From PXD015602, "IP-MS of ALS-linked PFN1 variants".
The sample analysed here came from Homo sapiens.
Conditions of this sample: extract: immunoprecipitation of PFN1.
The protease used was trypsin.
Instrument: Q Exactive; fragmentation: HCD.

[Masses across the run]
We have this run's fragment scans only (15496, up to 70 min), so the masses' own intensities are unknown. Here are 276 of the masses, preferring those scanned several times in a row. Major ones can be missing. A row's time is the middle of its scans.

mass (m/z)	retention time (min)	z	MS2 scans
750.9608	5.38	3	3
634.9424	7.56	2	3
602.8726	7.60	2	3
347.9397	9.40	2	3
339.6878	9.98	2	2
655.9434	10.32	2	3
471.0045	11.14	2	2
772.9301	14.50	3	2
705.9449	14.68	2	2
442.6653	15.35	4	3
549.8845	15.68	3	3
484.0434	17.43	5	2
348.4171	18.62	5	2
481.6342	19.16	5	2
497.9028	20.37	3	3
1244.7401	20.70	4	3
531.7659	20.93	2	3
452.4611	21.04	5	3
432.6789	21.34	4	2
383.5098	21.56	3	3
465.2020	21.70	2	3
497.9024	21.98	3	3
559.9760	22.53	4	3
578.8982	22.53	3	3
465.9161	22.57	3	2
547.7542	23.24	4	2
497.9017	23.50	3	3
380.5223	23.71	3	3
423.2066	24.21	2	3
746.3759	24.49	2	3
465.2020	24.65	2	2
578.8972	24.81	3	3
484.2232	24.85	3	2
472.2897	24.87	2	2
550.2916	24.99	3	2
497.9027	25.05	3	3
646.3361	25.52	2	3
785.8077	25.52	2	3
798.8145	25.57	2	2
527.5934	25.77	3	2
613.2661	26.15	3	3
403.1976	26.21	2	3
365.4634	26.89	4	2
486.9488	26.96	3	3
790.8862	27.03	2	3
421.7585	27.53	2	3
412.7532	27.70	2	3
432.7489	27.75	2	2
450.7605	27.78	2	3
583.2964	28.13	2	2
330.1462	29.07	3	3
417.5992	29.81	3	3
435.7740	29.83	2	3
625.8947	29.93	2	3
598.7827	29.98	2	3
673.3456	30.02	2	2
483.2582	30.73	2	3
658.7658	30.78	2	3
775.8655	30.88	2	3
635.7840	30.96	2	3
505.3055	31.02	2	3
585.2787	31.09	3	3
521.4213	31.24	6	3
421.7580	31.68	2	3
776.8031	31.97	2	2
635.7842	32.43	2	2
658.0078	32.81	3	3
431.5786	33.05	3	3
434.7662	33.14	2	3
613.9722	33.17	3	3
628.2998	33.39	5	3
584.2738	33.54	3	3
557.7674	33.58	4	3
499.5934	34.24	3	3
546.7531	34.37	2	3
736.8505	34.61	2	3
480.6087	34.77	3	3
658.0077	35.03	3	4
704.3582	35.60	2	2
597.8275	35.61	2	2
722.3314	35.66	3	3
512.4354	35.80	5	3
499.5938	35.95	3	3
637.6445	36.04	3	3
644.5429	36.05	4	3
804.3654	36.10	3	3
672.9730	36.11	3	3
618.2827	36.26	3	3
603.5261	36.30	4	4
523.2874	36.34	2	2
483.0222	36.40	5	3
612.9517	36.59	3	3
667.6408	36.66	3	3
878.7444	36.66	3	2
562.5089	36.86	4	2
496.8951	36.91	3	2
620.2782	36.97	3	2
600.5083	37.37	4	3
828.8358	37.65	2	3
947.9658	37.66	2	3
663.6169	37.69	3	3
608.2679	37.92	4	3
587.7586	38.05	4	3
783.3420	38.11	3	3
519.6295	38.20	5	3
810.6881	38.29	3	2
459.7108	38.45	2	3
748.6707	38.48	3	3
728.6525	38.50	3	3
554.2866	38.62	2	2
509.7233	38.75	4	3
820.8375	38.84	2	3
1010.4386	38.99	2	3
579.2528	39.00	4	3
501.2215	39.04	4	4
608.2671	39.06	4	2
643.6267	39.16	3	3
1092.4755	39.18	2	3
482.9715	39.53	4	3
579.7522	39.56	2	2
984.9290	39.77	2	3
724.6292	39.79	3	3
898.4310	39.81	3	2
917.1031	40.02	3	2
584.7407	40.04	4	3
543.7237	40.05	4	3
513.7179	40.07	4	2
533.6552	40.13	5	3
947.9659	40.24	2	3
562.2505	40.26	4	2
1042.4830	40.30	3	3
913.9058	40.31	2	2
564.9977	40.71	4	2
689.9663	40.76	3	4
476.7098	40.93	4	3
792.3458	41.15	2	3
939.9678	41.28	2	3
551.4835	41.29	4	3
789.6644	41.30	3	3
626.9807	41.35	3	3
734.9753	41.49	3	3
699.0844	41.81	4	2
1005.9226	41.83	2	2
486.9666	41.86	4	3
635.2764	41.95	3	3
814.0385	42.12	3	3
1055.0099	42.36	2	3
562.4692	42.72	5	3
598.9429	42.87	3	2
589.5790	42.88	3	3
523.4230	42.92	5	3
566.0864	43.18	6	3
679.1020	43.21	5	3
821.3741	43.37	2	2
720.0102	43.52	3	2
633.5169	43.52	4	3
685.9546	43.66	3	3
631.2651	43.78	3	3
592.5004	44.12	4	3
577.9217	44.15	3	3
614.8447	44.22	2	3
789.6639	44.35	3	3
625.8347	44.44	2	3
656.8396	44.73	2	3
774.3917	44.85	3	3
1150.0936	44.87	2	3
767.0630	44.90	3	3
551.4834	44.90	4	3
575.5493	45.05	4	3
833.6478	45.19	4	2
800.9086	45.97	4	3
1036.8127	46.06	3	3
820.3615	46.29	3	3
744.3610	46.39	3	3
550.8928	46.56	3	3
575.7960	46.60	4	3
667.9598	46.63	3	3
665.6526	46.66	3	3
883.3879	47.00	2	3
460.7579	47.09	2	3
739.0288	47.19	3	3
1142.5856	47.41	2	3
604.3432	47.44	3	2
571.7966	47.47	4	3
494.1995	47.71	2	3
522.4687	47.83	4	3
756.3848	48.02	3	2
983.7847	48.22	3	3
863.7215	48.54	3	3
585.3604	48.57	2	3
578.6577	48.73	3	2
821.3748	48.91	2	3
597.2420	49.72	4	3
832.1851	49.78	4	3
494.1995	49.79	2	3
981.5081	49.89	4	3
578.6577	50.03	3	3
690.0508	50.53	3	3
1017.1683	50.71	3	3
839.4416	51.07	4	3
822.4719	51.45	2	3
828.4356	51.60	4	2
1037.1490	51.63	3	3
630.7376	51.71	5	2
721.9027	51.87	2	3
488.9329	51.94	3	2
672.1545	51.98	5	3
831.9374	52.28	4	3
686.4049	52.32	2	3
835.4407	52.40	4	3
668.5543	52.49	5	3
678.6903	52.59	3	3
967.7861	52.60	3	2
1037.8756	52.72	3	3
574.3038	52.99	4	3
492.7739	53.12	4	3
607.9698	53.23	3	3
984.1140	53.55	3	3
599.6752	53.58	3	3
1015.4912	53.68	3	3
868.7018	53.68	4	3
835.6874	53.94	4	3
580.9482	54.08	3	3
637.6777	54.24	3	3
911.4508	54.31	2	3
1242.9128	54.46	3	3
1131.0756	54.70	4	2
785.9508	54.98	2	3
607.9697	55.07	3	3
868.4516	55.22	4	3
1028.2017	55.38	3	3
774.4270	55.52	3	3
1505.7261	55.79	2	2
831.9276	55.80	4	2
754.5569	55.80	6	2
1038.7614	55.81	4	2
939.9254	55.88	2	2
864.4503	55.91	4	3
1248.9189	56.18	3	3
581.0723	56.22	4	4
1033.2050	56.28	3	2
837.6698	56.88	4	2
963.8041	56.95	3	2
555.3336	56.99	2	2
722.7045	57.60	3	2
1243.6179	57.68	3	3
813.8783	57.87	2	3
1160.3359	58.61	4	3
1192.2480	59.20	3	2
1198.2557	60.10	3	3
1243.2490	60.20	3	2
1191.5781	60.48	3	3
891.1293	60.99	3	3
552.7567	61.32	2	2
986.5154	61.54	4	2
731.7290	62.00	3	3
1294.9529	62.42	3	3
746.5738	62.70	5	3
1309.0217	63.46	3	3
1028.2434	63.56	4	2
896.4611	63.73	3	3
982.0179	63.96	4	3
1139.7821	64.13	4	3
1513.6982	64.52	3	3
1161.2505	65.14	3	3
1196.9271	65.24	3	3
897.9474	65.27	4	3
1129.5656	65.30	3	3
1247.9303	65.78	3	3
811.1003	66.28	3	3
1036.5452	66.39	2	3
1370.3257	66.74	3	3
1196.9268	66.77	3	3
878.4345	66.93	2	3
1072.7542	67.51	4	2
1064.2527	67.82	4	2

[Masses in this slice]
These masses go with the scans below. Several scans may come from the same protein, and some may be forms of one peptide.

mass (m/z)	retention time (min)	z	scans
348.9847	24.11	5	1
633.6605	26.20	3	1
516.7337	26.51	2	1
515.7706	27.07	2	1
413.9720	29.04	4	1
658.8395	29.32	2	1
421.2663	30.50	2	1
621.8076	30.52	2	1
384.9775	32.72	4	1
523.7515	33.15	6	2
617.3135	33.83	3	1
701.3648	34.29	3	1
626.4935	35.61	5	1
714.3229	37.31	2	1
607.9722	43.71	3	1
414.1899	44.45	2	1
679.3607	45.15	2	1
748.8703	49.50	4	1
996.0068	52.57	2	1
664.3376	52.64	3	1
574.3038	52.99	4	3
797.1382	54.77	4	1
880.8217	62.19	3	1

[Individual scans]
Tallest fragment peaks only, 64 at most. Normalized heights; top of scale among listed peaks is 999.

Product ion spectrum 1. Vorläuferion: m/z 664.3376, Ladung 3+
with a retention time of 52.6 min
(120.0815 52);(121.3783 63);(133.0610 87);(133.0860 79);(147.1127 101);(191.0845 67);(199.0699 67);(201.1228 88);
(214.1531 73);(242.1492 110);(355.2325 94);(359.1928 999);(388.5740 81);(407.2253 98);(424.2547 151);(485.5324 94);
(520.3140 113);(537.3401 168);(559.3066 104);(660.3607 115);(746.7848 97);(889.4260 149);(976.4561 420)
Marked peaks: 147.1127 y1 +K, 359.1928 y3 +PD, 559.3066 y5 +SL, 660.3607 y6 +T, 889.4260 y8 +ND, 976.4561 y9 +S, 242.1492 b2 +QI, 355.2325 b3 +I, 424.2547 b4-18, 537.3401 b5-18, 214.1531 a2, 201.1228 internal-IS
Putative IDs:
  QIISILESMSNDTSLPDK - 0.90
Protein: Mitogen-activated protein kinase kinase kinase 20 (MAP3K20, Q9NYL2)

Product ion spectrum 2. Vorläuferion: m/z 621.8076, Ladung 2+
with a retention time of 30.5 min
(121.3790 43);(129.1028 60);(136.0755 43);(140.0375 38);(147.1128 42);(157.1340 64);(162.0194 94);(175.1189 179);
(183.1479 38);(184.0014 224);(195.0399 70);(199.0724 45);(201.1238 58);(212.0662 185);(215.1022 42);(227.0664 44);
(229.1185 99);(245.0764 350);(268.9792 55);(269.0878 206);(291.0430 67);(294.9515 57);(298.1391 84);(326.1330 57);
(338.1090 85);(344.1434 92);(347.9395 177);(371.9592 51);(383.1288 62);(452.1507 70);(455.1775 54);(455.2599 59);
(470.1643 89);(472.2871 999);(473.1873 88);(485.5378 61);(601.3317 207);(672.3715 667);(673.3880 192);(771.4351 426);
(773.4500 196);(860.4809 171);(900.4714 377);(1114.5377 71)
Marked peaks: 175.1189 y1 +R, 472.2871 y4 +PLS, 773.4500 y7 +TSL, 860.4809 y8 +S, 212.0662 b2 +N[-17.0265]N, 269.0878 b3 +G, 383.1288 b4 +N, 470.1643 b5 +S, 455.2599 y4-17, 195.0399 b2-17, 452.1507 b5-18
Putative IDs:
  N[-17.0265]NGNSTSLPLSR - 0.35
  NN[-17.0265]GNSTSLPLSR - 0.35
  something else - 0.30
Positional isomers that this scan does not fully resolve.
Protein: OTU domain-containing protein 4 (OTUD4, Q01804), if the peptide is right

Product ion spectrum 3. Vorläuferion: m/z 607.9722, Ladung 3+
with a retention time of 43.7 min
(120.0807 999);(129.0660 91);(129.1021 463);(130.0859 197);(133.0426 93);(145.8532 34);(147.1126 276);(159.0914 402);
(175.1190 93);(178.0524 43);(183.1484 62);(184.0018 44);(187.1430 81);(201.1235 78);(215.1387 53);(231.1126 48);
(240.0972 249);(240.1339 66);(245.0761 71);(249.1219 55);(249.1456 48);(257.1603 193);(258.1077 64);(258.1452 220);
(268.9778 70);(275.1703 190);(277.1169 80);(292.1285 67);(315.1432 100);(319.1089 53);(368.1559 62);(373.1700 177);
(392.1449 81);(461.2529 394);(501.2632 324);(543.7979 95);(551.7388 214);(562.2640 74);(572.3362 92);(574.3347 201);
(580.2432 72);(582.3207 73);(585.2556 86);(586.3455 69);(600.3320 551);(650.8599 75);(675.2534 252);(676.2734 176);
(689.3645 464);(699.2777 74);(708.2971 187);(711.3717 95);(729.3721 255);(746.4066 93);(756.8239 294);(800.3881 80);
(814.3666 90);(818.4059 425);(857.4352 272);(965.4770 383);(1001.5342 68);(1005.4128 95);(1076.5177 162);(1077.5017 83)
Marked peaks: 147.1126 y1 +K, 275.1703 y2 +Q, 461.2529 y3 +W, 574.3347 y4 +I, 689.3645 y5 +D, 818.4059 y6 +E, 965.4770 y7 +F, 501.2632 b5, 600.3320 b6 +V, 729.3721 b7 +E, 857.4352 b8 +Q, 129.1021 y1-18, 130.0859 y1-17, 257.1603 y2-18, 258.1452 y2-17, 800.3881 y6-18, 1076.5177 y8-17, 582.3207 b6-18, 711.3717 b7-18, 572.3362 a6, 240.0972 internal-EQ-18, 245.0761 internal-ED, 249.1219 internal-FE-28, 258.1077 internal-EQ, 277.1169 internal-FE, 315.1432 internal-WQ, 373.1700 internal-VSEG, 392.1449 internal-FED, 120.0807 F immonium, 159.0914 W immonium
Putative IDs:
  KVSEGVEQFEDIWQK - 0.99
Protein: CCR4-NOT transcription complex subunit 3 (CNOT3, O75175)

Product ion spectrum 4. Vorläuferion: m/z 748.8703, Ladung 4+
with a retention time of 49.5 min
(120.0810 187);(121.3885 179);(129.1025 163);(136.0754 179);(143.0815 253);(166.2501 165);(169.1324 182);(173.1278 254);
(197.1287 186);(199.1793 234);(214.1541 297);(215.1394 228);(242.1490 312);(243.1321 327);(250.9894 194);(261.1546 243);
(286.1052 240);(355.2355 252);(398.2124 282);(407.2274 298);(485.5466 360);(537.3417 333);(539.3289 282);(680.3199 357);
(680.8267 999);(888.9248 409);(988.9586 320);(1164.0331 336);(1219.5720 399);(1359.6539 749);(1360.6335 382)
Marked peaks: 261.1546 y2 +NK, 398.2124 y3 +H, 1359.6539 y11, 680.3199 y11(2+), 988.9586 y17(2+), 242.1490 b2 +QI, 355.2355 b3 +I, 129.1025 y1-18, 537.3417 b5-18, 214.1541 a2, 120.0810 F immonium, 680.8267 y11(2+)+i
Putative IDs:
  QIISILESMSNDTSLPDKC[+57.0215]NSFLHNK via the M+1 peak - 0.60
  something else - 0.40
Protein: Mitogen-activated protein kinase kinase kinase 20 (MAP3K20, Q9NYL2), if the peptide is right

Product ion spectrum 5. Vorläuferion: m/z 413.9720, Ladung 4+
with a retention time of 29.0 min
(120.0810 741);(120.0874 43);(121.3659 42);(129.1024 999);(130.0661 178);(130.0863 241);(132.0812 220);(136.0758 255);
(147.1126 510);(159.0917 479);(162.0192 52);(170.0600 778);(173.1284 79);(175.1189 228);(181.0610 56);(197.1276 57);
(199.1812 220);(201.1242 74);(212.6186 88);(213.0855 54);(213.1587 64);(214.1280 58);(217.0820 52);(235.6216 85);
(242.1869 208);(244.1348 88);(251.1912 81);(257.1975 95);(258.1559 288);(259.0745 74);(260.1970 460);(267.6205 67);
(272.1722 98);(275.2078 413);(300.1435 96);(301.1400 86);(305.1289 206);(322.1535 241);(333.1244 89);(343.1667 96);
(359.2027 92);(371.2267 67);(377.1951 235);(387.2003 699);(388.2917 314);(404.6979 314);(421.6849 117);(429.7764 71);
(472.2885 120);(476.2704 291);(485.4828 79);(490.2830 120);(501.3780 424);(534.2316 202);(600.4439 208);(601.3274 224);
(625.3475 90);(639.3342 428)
Marked peaks: 147.1126 y1 +K, 275.2078 y2 +K, 388.2917 y3 +I, 501.3780 y4 +L, 251.1912 y4(2+), 600.4439 y5 +V, 258.1559 b2 +RT, 387.2003 b3 +E, 534.2316 b4 +M[+15.9949], 267.6205 b4(2+), 129.1024 y1-18, 130.0863 y1-17, 257.1975 y2-18, 429.7764 y7-18(2+), 359.2027 a3, 120.0810 F immonium
Putative IDs:
  RTEM[+15.9949]ENEFVLIKK - 0.99
Protein: Keratin, type II cytoskeletal 8 (KRT8, P05787) (or a close relative)

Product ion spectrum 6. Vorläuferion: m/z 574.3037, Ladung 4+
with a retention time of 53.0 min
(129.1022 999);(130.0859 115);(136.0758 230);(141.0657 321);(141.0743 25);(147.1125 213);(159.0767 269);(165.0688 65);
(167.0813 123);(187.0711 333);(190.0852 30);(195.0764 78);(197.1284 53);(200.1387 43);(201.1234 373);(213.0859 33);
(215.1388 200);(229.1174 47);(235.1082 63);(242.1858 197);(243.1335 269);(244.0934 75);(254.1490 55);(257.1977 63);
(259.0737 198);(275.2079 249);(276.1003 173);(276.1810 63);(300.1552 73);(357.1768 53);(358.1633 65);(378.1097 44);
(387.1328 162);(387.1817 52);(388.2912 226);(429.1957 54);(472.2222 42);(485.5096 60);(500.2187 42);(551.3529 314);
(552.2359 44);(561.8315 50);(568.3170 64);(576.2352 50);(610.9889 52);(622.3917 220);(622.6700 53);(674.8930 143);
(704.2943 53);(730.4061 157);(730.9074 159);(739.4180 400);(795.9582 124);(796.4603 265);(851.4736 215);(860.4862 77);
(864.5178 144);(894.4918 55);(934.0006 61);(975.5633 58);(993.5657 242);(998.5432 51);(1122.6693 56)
Marked peaks: 147.1125 y1 +K, 275.2079 y2 +K, 388.2912 y3 +L, 551.3529 y4 +Y, 276.1810 y4(2+), 622.3917 y5 +A, 864.5178 y7 +EL, 993.5657 y8 +E, 674.8930 y11(2+) +NLK, 739.4180 y12(2+) +E, 795.9582 y13(2+) +I, 622.6700 y15(3+) +M[+15.9949]Q, 187.0711 b2 +AD, 300.1552 b3 +L, 429.1957 b4 +E, 576.2352 b5 +M[+15.9949], 704.2943 b6 +Q, 129.1022 y1-18, 130.0859 y1-17, 257.1977 y2-18, 730.4061 y12-18(2+), 730.9074 y12-17(2+), 851.4736 y14-17(2+), 159.0767 a2, 201.1234 internal-DL-28, 215.1388 internal-LE-28, 229.1174 internal-DL, 235.1082 internal-AY, 242.1858 internal-LK, 243.1335 internal-LE, 244.0934 internal-EN, 276.1003 internal-M[+15.9949]Q, 357.1768 internal-IEN, 358.1633 internal-DLE, 136.0758 Y immonium
Putative IDs:
  ADLEM[+15.9949]QIENLKEELAYLKK - 0.99
Protein: Keratin, type I cytoskeletal 17 (KRT17, Q04695) (or a close relative), a common contaminant

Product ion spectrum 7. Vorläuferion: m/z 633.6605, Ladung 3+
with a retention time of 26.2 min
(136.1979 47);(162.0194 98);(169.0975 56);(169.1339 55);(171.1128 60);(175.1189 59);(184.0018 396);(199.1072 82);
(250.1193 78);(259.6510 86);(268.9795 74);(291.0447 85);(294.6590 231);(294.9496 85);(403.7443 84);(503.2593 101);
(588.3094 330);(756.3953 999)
Marked peaks: 175.1189 y1 +R, 588.3094 y6, 294.6590 y6(2+), 199.1072 b2 +TP, 756.3953 b8, 171.1128 a2, 169.0975 internal-PA
Putative IDs:
  TPASGLQTPTSTPAPGSATR via the M+1 peak - 0.60
  something else - 0.40
Protein: Splicing factor ESS-2 homolog (ESS2, Q96DF8), if the peptide is right

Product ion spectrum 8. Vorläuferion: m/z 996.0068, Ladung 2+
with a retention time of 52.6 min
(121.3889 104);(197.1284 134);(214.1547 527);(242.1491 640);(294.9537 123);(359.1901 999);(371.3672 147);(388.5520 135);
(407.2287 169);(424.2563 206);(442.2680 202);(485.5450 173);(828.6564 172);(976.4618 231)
Same neutral mass as scan 1, at another charge and at about the same time. Recurring here: that scan's b2, y3 and y9.
Marked peaks: 359.1901 y3 +PDK, 976.4618 y9, 242.1491 b2 +QI, 442.2680 b4 +IS, 424.2563 b4-18, 214.1547 a2
Putative IDs:
  QIISILESMSNDTSLPDK - 0.60
  something else - 0.40
Protein: Mitogen-activated protein kinase kinase kinase 20 (MAP3K20, Q9NYL2), if the peptide is right

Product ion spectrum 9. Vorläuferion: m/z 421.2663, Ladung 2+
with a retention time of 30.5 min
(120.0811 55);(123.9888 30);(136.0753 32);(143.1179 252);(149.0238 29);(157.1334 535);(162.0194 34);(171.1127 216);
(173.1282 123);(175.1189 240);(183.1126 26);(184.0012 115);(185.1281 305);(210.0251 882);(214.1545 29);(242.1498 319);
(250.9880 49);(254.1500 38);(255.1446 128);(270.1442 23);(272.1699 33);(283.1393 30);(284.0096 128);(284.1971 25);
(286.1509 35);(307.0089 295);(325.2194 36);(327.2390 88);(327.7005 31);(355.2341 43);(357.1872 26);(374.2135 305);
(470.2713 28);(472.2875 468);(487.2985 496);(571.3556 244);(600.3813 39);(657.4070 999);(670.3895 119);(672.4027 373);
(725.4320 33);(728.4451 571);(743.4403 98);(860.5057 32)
Marked peaks: 175.1189 y1 +R, 374.2135 y3 +AQ, 487.2985 y4 +L, 600.3813 y5 +L, 657.4070 y6 +G, 728.4451 y7 +A, 185.1281 b2 +LA, 242.1498 b3 +G, 355.2341 b4 +L, 286.1509 y2-17, 357.1872 y3-17, 470.2713 y4-17, 157.1334 a2, 214.1545 a3, 327.2390 a4, 284.1971 internal-GLL
Putative IDs:
  LAGLLAQR - 0.99
Protein: Histone deacetylase 7 (HDAC7, Q8WUI4)
Another precursor seems to contribute: VATVSLPR (2+), giving 171.1127 b2, 272.1699 y2, 472.2875 y4, 571.3556 y5, 672.4027 y6, 743.4403 y7

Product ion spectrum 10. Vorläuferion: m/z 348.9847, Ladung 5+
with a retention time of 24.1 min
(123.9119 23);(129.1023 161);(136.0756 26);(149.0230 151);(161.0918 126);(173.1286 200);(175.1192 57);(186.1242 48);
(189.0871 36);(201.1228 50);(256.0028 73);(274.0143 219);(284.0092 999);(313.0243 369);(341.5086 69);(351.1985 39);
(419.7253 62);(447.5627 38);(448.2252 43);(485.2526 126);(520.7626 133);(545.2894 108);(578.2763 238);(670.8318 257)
Marked peaks: 175.1192 y1 +R, 448.2252 y3 +C[+57.0215]L, 545.2894 y4 +P, 419.7253 y6(2+) +HR, 578.2763 y8(2+) +DW[+15.9949], 670.8318 y10(2+) +GK, 447.5627 y10(3+), 485.2526 y11(3+) +L, 201.1228 b2 +VT, 351.1985 b7(2+), 520.7626 b9(2+) +W[+15.9949]H, 173.1286 a2
Putative IDs:
  VTSLGKDW[+15.9949]HRPC[+57.0215]LR - 0.75
  something else - 0.25
Protein: Cysteine-rich protein 2 (CRIP2, P52943), if the peptide is right

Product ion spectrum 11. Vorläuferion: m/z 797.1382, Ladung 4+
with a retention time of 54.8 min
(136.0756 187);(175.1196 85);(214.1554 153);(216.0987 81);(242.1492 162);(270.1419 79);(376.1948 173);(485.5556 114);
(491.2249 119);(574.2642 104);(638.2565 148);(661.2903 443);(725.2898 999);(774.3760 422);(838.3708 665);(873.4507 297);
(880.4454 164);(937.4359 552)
Marked peaks: 175.1196 y1 +R, 376.1948 y3 +NS, 491.2249 y4 +D, 638.2565 y5 +M[+15.9949], 725.2898 y6 +S, 838.3708 y7 +L, 937.4359 y8 +V, 242.1492 b2 +QL, 880.4454 b14(2+), 661.2903 y6-64, 774.3760 y7-64, 214.1554 a2, 216.0987 internal-QS, 136.0756 Y immonium
Putative IDs:
  QLYEEEIRELQSQISDTSVVLSM[+15.9949]DNSR - 0.90
Protein: Keratin, type II cytoskeletal 8 (KRT8, P05787) (or a close relative)

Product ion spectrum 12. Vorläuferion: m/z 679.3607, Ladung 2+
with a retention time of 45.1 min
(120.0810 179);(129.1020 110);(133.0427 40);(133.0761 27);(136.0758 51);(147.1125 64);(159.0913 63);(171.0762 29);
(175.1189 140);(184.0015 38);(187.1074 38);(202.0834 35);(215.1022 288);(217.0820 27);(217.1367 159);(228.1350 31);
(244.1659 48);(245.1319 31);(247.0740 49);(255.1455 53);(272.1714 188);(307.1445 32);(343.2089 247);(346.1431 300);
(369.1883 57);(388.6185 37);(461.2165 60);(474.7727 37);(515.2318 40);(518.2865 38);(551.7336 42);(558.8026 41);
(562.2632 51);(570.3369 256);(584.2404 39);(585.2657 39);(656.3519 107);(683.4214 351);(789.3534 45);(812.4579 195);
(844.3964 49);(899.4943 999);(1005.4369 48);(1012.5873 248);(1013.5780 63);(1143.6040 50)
Marked peaks: 175.1189 y1 +R, 272.1714 y2 +P, 343.2089 y3 +A, 570.3369 y5 +NI, 683.4214 y6 +I, 812.4579 y7 +E, 899.4943 y8 +S, 1012.5873 y9 +L, 215.1022 b2 +VD, 346.1431 b3 +M, 255.1455 y2-17, 187.1074 a2, 217.0820 internal-SE, 217.1367 internal-ML-28, 228.1350 internal-IN, 245.1319 internal-ML, 247.0740 internal-DM
Putative IDs:
  VDMLSEINIAPR - 0.99
Protein: CCR4-NOT transcription complex subunit 1 (CNOT1, A5YKK6)

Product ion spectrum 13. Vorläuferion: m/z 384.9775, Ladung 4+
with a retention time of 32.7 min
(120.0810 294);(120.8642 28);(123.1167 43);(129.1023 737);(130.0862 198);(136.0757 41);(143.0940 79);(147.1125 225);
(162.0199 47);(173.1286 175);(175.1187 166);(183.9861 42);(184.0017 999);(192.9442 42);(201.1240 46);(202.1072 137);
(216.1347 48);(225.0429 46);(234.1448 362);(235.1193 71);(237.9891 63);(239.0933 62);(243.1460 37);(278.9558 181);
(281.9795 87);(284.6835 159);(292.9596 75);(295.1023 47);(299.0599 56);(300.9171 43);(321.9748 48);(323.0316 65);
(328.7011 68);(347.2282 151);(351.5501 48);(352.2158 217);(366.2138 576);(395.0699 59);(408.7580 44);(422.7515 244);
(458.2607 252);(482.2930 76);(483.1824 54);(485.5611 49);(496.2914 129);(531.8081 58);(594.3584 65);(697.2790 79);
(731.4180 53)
Marked peaks: 147.1125 y1 +K, 234.1448 y2 +S, 347.2282 y3 +L, 201.1240 b2 +SL, 594.3584 b6, 731.4180 b7 +H, 366.2138 b7(2+), 422.7515 b8(2+) +L, 496.2914 b9(2+) +F, 531.8081 b10(2+) +A, 129.1023 y1-18, 130.0862 y1-17, 216.1347 y2-18, 458.2607 y4-17, 173.1286 a2, 235.1193 internal-PH, 120.0810 F immonium
Putative IDs:
  SLKPAPHLFAQLSK - 0.99
Protein: CCR4-NOT transcription complex subunit 1 (CNOT1, A5YKK6)

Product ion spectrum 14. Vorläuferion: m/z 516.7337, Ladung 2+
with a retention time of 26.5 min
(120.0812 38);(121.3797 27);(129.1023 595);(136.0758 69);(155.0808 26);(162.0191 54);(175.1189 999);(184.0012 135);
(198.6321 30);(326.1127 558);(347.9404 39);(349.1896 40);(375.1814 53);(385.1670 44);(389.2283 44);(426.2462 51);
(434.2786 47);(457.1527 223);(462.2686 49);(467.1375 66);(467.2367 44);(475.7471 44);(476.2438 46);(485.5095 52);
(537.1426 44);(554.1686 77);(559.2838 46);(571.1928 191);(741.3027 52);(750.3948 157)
Marked peaks: 175.1189 y1 +R, 326.1127 y2 +C[+47.9847], 457.1527 y3 +M, 571.1928 y4 +N, 741.3027 y6 +GL, 349.1896 b3 +KYG, 462.2686 b4 +L, 554.1686 y4-17, 559.2838 b5-17, 434.2786 a4, 136.0758 Y immonium
Putative IDs:
  KYGLNMC[+47.9847]R - 0.90
Protein: Small ribosomal subunit protein uS14 (RPS29, P62273)

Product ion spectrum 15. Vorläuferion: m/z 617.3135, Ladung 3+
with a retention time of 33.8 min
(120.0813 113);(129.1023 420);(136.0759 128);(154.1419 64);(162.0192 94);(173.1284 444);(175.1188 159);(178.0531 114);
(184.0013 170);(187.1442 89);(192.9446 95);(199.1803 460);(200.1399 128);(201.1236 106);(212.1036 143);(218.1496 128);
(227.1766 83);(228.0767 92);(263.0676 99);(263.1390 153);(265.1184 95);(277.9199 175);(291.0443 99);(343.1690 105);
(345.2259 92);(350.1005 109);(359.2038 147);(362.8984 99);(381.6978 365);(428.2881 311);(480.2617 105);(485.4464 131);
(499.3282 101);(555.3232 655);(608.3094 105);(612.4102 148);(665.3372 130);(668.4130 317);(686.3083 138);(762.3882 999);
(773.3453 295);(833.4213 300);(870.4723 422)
Marked peaks: 175.1188 y1 +R, 480.2617 y4 +TGF, 665.3372 y6 +NA, 762.3882 y7 +P, 381.6978 y7(2+), 833.4213 y8 +A, 343.1690 b3 +RAD, 555.3232 b5 +VI, 668.4130 b6 +L, 870.4723 b8 +SD, 173.1284 internal-LS-28, 199.1803 internal-IL-28, 201.1236 internal-LS, 212.1036 internal-PN, 227.1766 internal-IL, 263.0676 internal-DM[+15.9949], 350.1005 internal-SDM[+15.9949], 120.0813 F immonium
Putative IDs:
  RADVILSDM[+15.9949]APNATGFR - 0.99
Protein: rRNA methyltransferase 2, mitochondrial (MRM2, Q9UI43)

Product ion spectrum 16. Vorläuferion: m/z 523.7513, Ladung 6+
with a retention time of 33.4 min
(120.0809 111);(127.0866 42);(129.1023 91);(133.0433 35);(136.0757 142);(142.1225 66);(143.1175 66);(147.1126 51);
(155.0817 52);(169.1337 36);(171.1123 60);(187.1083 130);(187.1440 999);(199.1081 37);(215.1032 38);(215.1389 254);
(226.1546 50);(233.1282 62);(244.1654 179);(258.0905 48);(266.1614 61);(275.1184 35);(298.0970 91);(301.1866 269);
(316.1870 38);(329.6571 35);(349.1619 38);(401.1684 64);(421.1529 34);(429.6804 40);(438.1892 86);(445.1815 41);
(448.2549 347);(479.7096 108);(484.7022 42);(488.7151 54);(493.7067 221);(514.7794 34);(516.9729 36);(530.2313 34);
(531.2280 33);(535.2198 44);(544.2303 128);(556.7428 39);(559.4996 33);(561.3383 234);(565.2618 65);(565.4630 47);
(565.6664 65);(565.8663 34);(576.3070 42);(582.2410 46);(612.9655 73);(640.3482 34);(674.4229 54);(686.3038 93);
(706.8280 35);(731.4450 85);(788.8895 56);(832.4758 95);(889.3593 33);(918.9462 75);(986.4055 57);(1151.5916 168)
Marked peaks: 147.1126 y1 +K, 244.1654 y2 +P, 301.1866 y3 +G, 448.2549 y4 +F, 561.3383 y5 +L, 674.4229 y6 +I, 731.4450 y7 +G, 1151.5916 y10 +PC[+57.0215]Y, 640.3482 y11(2+) +K, 788.8895 y13(2+) +C[+57.0215]H, 918.9462 y15(2+) +PY, 612.9655 y15(3+), 215.1389 b2 +TL, 316.1870 b3 +T, 129.1023 y1-18, 226.1546 y2-18, 187.1440 a2, 127.0866 internal-PG-28, 143.1175 internal-GI-28, 155.0817 internal-PG, 171.1123 internal-GI, 199.1081 internal-TP, 258.0905 internal-PC[+57.0215], 266.1614 internal-HK, 298.0970 internal-C[+57.0215]H, 349.1619 internal-PGGH, 421.1529 internal-PYC[+57.0215], 686.3038 internal-PYC[+57.0215]HK, 120.0809 F immonium, 133.0433 C(cam) immonium, 136.0757 Y immonium
Putative IDs:
  TLTPGGHAEHDGQPYC[+57.0215]HKPC[+57.0215]YGILFGPK - 0.90
Protein: Cysteine-rich protein 2 (CRIP2, P52943)

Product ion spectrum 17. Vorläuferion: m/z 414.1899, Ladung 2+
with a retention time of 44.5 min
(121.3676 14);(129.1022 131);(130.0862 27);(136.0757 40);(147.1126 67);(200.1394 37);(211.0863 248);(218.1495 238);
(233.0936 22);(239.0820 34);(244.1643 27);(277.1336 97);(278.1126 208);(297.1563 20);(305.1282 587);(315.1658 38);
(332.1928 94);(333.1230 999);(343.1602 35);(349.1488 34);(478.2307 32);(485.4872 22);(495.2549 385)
Marked peaks: 147.1126 y1 +K, 218.1495 y2 +A, 332.1928 y3 +N, 495.2549 y4 +Y, 333.1230 b3 +AM[+15.9949]N, 129.1022 y1-18, 130.0862 y1-17, 200.1394 y2-18, 315.1658 y3-17, 478.2307 y4-17, 305.1282 a3, 278.1126 internal-NY, 349.1488 internal-YNA, 136.0757 Y immonium
Putative IDs:
  AM[+15.9949]NYNAK - 0.98
Protein: Cell cycle control protein 50A (TMEM30A, Q9NV96)

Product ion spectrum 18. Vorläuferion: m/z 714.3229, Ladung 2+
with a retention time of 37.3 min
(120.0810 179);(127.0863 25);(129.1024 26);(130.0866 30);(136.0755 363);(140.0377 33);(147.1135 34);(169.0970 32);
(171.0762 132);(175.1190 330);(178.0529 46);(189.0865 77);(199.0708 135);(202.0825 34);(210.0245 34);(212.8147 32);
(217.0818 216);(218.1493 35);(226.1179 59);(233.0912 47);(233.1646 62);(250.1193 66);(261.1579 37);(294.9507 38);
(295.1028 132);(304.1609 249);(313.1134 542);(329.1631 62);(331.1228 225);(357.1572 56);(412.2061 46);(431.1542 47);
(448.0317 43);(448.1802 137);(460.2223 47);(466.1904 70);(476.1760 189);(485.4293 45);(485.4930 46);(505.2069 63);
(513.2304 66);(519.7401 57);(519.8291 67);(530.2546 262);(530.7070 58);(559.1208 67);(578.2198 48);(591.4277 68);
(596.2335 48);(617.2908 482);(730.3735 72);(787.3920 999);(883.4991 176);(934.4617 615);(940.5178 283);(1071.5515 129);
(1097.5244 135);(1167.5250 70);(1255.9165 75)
Marked peaks: 175.1190 y1 +R, 304.1609 y2 +E, 530.2546 y4 +PE, 617.2908 y5 +S, 730.3735 y6 +L, 787.3920 y7 +G, 934.4617 y8 +F, 1097.5244 y9 +Y, 217.0818 b2 +ES, 331.1228 b3 +N, 513.2304 y4-17, 199.0708 b2-18, 313.1134 b3-18, 476.1760 b4-18, 189.0865 a2, 202.0825 internal-SN, 120.0810 F immonium, 136.0755 Y immonium
Putative IDs:
  ESNYFGLSPEER - 0.99
Protein: OTU domain-containing protein 4 (OTUD4, Q01804)

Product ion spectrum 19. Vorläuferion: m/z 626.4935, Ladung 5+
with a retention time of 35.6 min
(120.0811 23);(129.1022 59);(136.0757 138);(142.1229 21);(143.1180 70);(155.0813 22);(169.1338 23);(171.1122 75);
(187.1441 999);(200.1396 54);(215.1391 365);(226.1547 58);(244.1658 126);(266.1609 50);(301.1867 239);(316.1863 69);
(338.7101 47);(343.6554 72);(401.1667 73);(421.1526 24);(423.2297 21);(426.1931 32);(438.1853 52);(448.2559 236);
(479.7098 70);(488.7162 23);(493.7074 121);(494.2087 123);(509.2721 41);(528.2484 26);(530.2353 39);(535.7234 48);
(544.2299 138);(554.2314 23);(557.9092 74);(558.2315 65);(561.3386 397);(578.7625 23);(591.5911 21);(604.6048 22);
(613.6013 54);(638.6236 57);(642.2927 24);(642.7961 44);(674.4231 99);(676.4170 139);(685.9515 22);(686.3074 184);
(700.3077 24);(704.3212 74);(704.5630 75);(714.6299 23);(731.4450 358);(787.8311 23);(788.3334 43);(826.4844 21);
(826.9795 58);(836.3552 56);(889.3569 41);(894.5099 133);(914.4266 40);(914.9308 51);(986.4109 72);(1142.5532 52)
Marked peaks: 244.1658 y2 +PK, 301.1867 y3 +G, 448.2559 y4 +F, 561.3386 y5 +L, 674.4231 y6 +I, 731.4450 y7 +G, 894.5099 y8 +Y, 1142.5532 y10 +PC[+47.9847], 914.4266 y15(2+), 215.1391 b2 +TL, 316.1863 b3 +T, 129.1022 y1-18, 226.1547 y2-18, 509.2721 b6-18, 642.2927 b13-18(2+), 187.1441 a2, 143.1180 internal-GI-28, 155.0813 internal-PG, 171.1122 internal-GI, 266.1609 internal-HK, 421.1526 internal-PYC[+57.0215], 426.1931 internal-C[+57.0215]HK, 686.3074 internal-PYC[+57.0215]HK, 120.0811 F immonium, 136.0757 Y immonium, 914.9308 y15(2+)+i
Putative IDs:
  TLTPGGHAEHDGQPYC[+57.0215]HKPC[+47.9847]YGILFGPK - 0.40
  something else - 0.60
Protein: Cysteine-rich protein 2 (CRIP2, P52943), if the peptide is right

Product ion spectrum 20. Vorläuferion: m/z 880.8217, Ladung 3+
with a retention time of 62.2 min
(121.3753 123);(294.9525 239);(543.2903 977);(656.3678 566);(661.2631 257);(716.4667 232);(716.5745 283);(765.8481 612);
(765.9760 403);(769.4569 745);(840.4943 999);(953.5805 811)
Marked peaks: 543.2903 y5, 656.3678 y6 +L, 769.4569 y7 +I, 840.4943 y8 +A, 953.5805 y9 +L
Putative IDs:
  TKEQIVEM[+15.9949]LVQEQLLAILPEAAR via the M+2 peak - 0.60
  something else - 0.40
Protein: SCAN domain-containing protein 1 (SCAND1, P57086), if the peptide is right

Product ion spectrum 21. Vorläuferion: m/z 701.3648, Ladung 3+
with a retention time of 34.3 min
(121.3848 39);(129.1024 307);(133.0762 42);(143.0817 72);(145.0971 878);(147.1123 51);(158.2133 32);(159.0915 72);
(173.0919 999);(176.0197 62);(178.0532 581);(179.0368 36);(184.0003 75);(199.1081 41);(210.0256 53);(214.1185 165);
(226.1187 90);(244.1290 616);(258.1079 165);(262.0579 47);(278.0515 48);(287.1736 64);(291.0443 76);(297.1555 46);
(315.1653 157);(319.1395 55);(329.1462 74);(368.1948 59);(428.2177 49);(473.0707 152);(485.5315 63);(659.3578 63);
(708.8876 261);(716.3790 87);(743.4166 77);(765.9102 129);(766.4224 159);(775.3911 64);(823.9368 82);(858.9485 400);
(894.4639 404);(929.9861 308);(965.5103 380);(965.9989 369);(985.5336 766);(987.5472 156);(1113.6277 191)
Marked peaks: 147.1123 y1 +K, 775.3911 y7, 985.5336 y9 +PL, 1113.6277 y10 +K, 659.3578 y12(2+) +GF, 716.3790 y13(2+) +N, 765.9102 y14(2+) +V, 858.9485 y16(2+) +AD, 894.4639 y17(2+) +A, 929.9861 y18(2+) +A, 965.5103 y19(2+) +A, 173.0919 b2 +TA, 244.1290 b3 +A, 315.1653 b4 +A, 129.1024 y1-18, 226.1187 b3-18, 297.1555 b4-18, 368.1948 b5-18, 145.0971 a2, 143.0817 internal-AA, 214.1185 internal-VN, 258.1079 internal-EQ, 319.1395 internal-NGF, 329.1462 internal-DVN
Putative IDs:
  TAAAAADVNGFKPLSGNEQLK - 0.99
Protein: OTU domain-containing protein 4 (OTUD4, Q01804)

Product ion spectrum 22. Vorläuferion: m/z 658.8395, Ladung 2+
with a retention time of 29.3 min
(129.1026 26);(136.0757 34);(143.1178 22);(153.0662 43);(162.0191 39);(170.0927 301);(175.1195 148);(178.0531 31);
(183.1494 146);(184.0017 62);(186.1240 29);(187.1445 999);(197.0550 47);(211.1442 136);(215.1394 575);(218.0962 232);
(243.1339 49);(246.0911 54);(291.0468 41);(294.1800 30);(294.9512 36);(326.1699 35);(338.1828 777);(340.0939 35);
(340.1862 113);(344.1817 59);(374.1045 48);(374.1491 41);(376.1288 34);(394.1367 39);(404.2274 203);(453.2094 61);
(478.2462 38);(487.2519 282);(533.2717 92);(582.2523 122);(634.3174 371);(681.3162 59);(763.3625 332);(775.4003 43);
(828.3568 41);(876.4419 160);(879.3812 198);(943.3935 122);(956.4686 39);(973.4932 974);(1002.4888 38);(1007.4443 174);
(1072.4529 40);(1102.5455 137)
Marked peaks: 175.1195 y1 +R, 404.2274 y4 +GAT, 533.2717 y5 +E, 634.3174 y6 +T, 763.3625 y7 +E, 876.4419 y8 +L, 973.4932 y9 +P, 487.2519 y9(2+), 1102.5455 y10 +E, 215.1394 b2 +TL, 344.1817 b3 +E, 956.4686 y9-17, 478.2462 y9-18(2+), 326.1699 b3-18, 187.1445 a2, 183.1494 internal-PL-28, 211.1442 internal-PL, 243.1339 internal-LE, 340.1862 internal-LEP
Putative IDs:
  TLEPLETEGATR - 0.99
Protein: Histone deacetylase 7 (HDAC7, Q8WUI4)
Another precursor seems to contribute: NMQDM[+15.9949]VEDYR (2+), giving 246.0911 b2, 338.1828 y2, 374.1491 b3, 453.2094 y3, 582.2523 y4, 828.3568 y6

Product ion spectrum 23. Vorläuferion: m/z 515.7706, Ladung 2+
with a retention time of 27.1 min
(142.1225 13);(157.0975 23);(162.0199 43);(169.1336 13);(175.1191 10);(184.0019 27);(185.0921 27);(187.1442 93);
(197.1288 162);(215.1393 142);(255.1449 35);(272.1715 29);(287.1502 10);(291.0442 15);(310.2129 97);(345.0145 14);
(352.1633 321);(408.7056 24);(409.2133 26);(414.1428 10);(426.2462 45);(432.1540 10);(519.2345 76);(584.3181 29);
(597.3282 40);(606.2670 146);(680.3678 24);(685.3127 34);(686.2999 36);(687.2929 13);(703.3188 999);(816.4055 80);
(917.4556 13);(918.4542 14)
Marked peaks: 175.1191 y1 +R, 272.1715 y2 +P, 519.2345 y4 +SC[+57.0215], 606.2670 y5 +S, 703.3188 y6 +P, 352.1633 y6(2+), 816.4055 y7 +I, 408.7056 y7(2+), 917.4556 y8 +T, 215.1393 b2 +LT, 255.1449 y2-17, 685.3127 y6-18, 686.2999 y6-17, 197.1288 b2-18, 310.2129 b3-18, 187.1442 a2, 157.0975 internal-PS-28, 185.0921 internal-PS, 432.1540 internal-PSSC[+57.0215], 918.4542 y8+i
Putative IDs:
  LTIPSSC[+57.0215]PR - 0.99
Protein: Mitogen-activated protein kinase kinase kinase 20 (MAP3K20, Q9NYL2)

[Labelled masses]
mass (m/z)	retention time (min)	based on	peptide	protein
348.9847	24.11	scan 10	VTSLGKDW[+15.9949]HRPC[+57.0215]LR (uncertain)	CRIP2, if the peptide is right
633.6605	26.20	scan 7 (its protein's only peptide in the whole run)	TPASGLQTPTSTPAPGSATR via the M+1 peak (uncertain)	ESS2, if the peptide is right (rests on one peptide)
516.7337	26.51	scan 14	KYGLNMC[+47.9847]R	RPS29
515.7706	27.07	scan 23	LTIPSSC[+57.0215]PR	MAP3K20
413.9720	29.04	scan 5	RTEM[+15.9949]ENEFVLIKK	KRT8 (or a close relative)
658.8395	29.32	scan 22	TLEPLETEGATR	HDAC7
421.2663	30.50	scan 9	LAGLLAQR	HDAC7
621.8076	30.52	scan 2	N[-17.0265]NGNSTSLPLSR (only a guess)	OTUD4, if the peptide is right
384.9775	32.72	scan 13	SLKPAPHLFAQLSK	CNOT1
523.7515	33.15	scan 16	TLTPGGHAEHDGQPYC[+57.0215]HKPC[+57.0215]YGILFGPK	CRIP2
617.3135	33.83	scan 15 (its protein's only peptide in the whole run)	RADVILSDM[+15.9949]APNATGFR	MRM2 (rests on one peptide)
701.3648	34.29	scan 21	TAAAAADVNGFKPLSGNEQLK	OTUD4
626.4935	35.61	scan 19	TLTPGGHAEHDGQPYC[+57.0215]HKPC[+47.9847]YGILFGPK (only a guess)	CRIP2, if the peptide is right
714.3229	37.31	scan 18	ESNYFGLSPEER	OTUD4
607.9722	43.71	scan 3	KVSEGVEQFEDIWQK	CNOT3
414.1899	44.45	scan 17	AM[+15.9949]NYNAK	TMEM30A
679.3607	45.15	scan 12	VDMLSEINIAPR	CNOT1
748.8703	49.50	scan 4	QIISILESMSNDTSLPDKC[+57.0215]NSFLHNK via the M+1 peak (uncertain)	MAP3K20, if the peptide is right
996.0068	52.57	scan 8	QIISILESMSNDTSLPDK (uncertain)	MAP3K20, if the peptide is right
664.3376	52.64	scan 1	QIISILESMSNDTSLPDK	MAP3K20
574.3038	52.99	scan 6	ADLEM[+15.9949]QIENLKEELAYLKK	KRT17 (or a close relative), a contaminant
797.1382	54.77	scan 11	QLYEEEIRELQSQISDTSVVLSM[+15.9949]DNSR	KRT8 (or a close relative)
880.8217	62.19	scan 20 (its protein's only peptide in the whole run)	TKEQIVEM[+15.9949]LVQEQLLAILPEAAR via the M+2 peak (uncertain)	SCAND1, if the peptide is right (rests on one peptide)

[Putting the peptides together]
- Scans 1 and 23: 2 peptides of Mitogen-activated protein kinase kinase kinase 20 (MAP3K20, Q9NYL2). These scans cover residues 225-233 and 255-272 of its 800 residues. Scans 4 and 8 may belong here too.
- Scans 5 and 11: 2 peptides of Keratin, type II cytoskeletal 8 (KRT8, P05787). These scans cover residues 186-198 and 226-252 of its 483 residues.
- Scans 9 and 22: 2 peptides of Histone deacetylase 7 (HDAC7, Q8WUI4). These scans cover residues 116-127 and 604-611 of its 952 residues.
- Scans 12 and 13: 2 peptides of CCR4-NOT transcription complex subunit 1 (CNOT1, A5YKK6). These scans cover residues 104-117 and 2152-2163 of its 2376 residues.
- Scans 18 and 21: 2 peptides of OTU domain-containing protein 4 (OTUD4, Q01804). These scans cover residues 213-233 and 436-447 of its 1114 residues. Scan 2 may belong here too.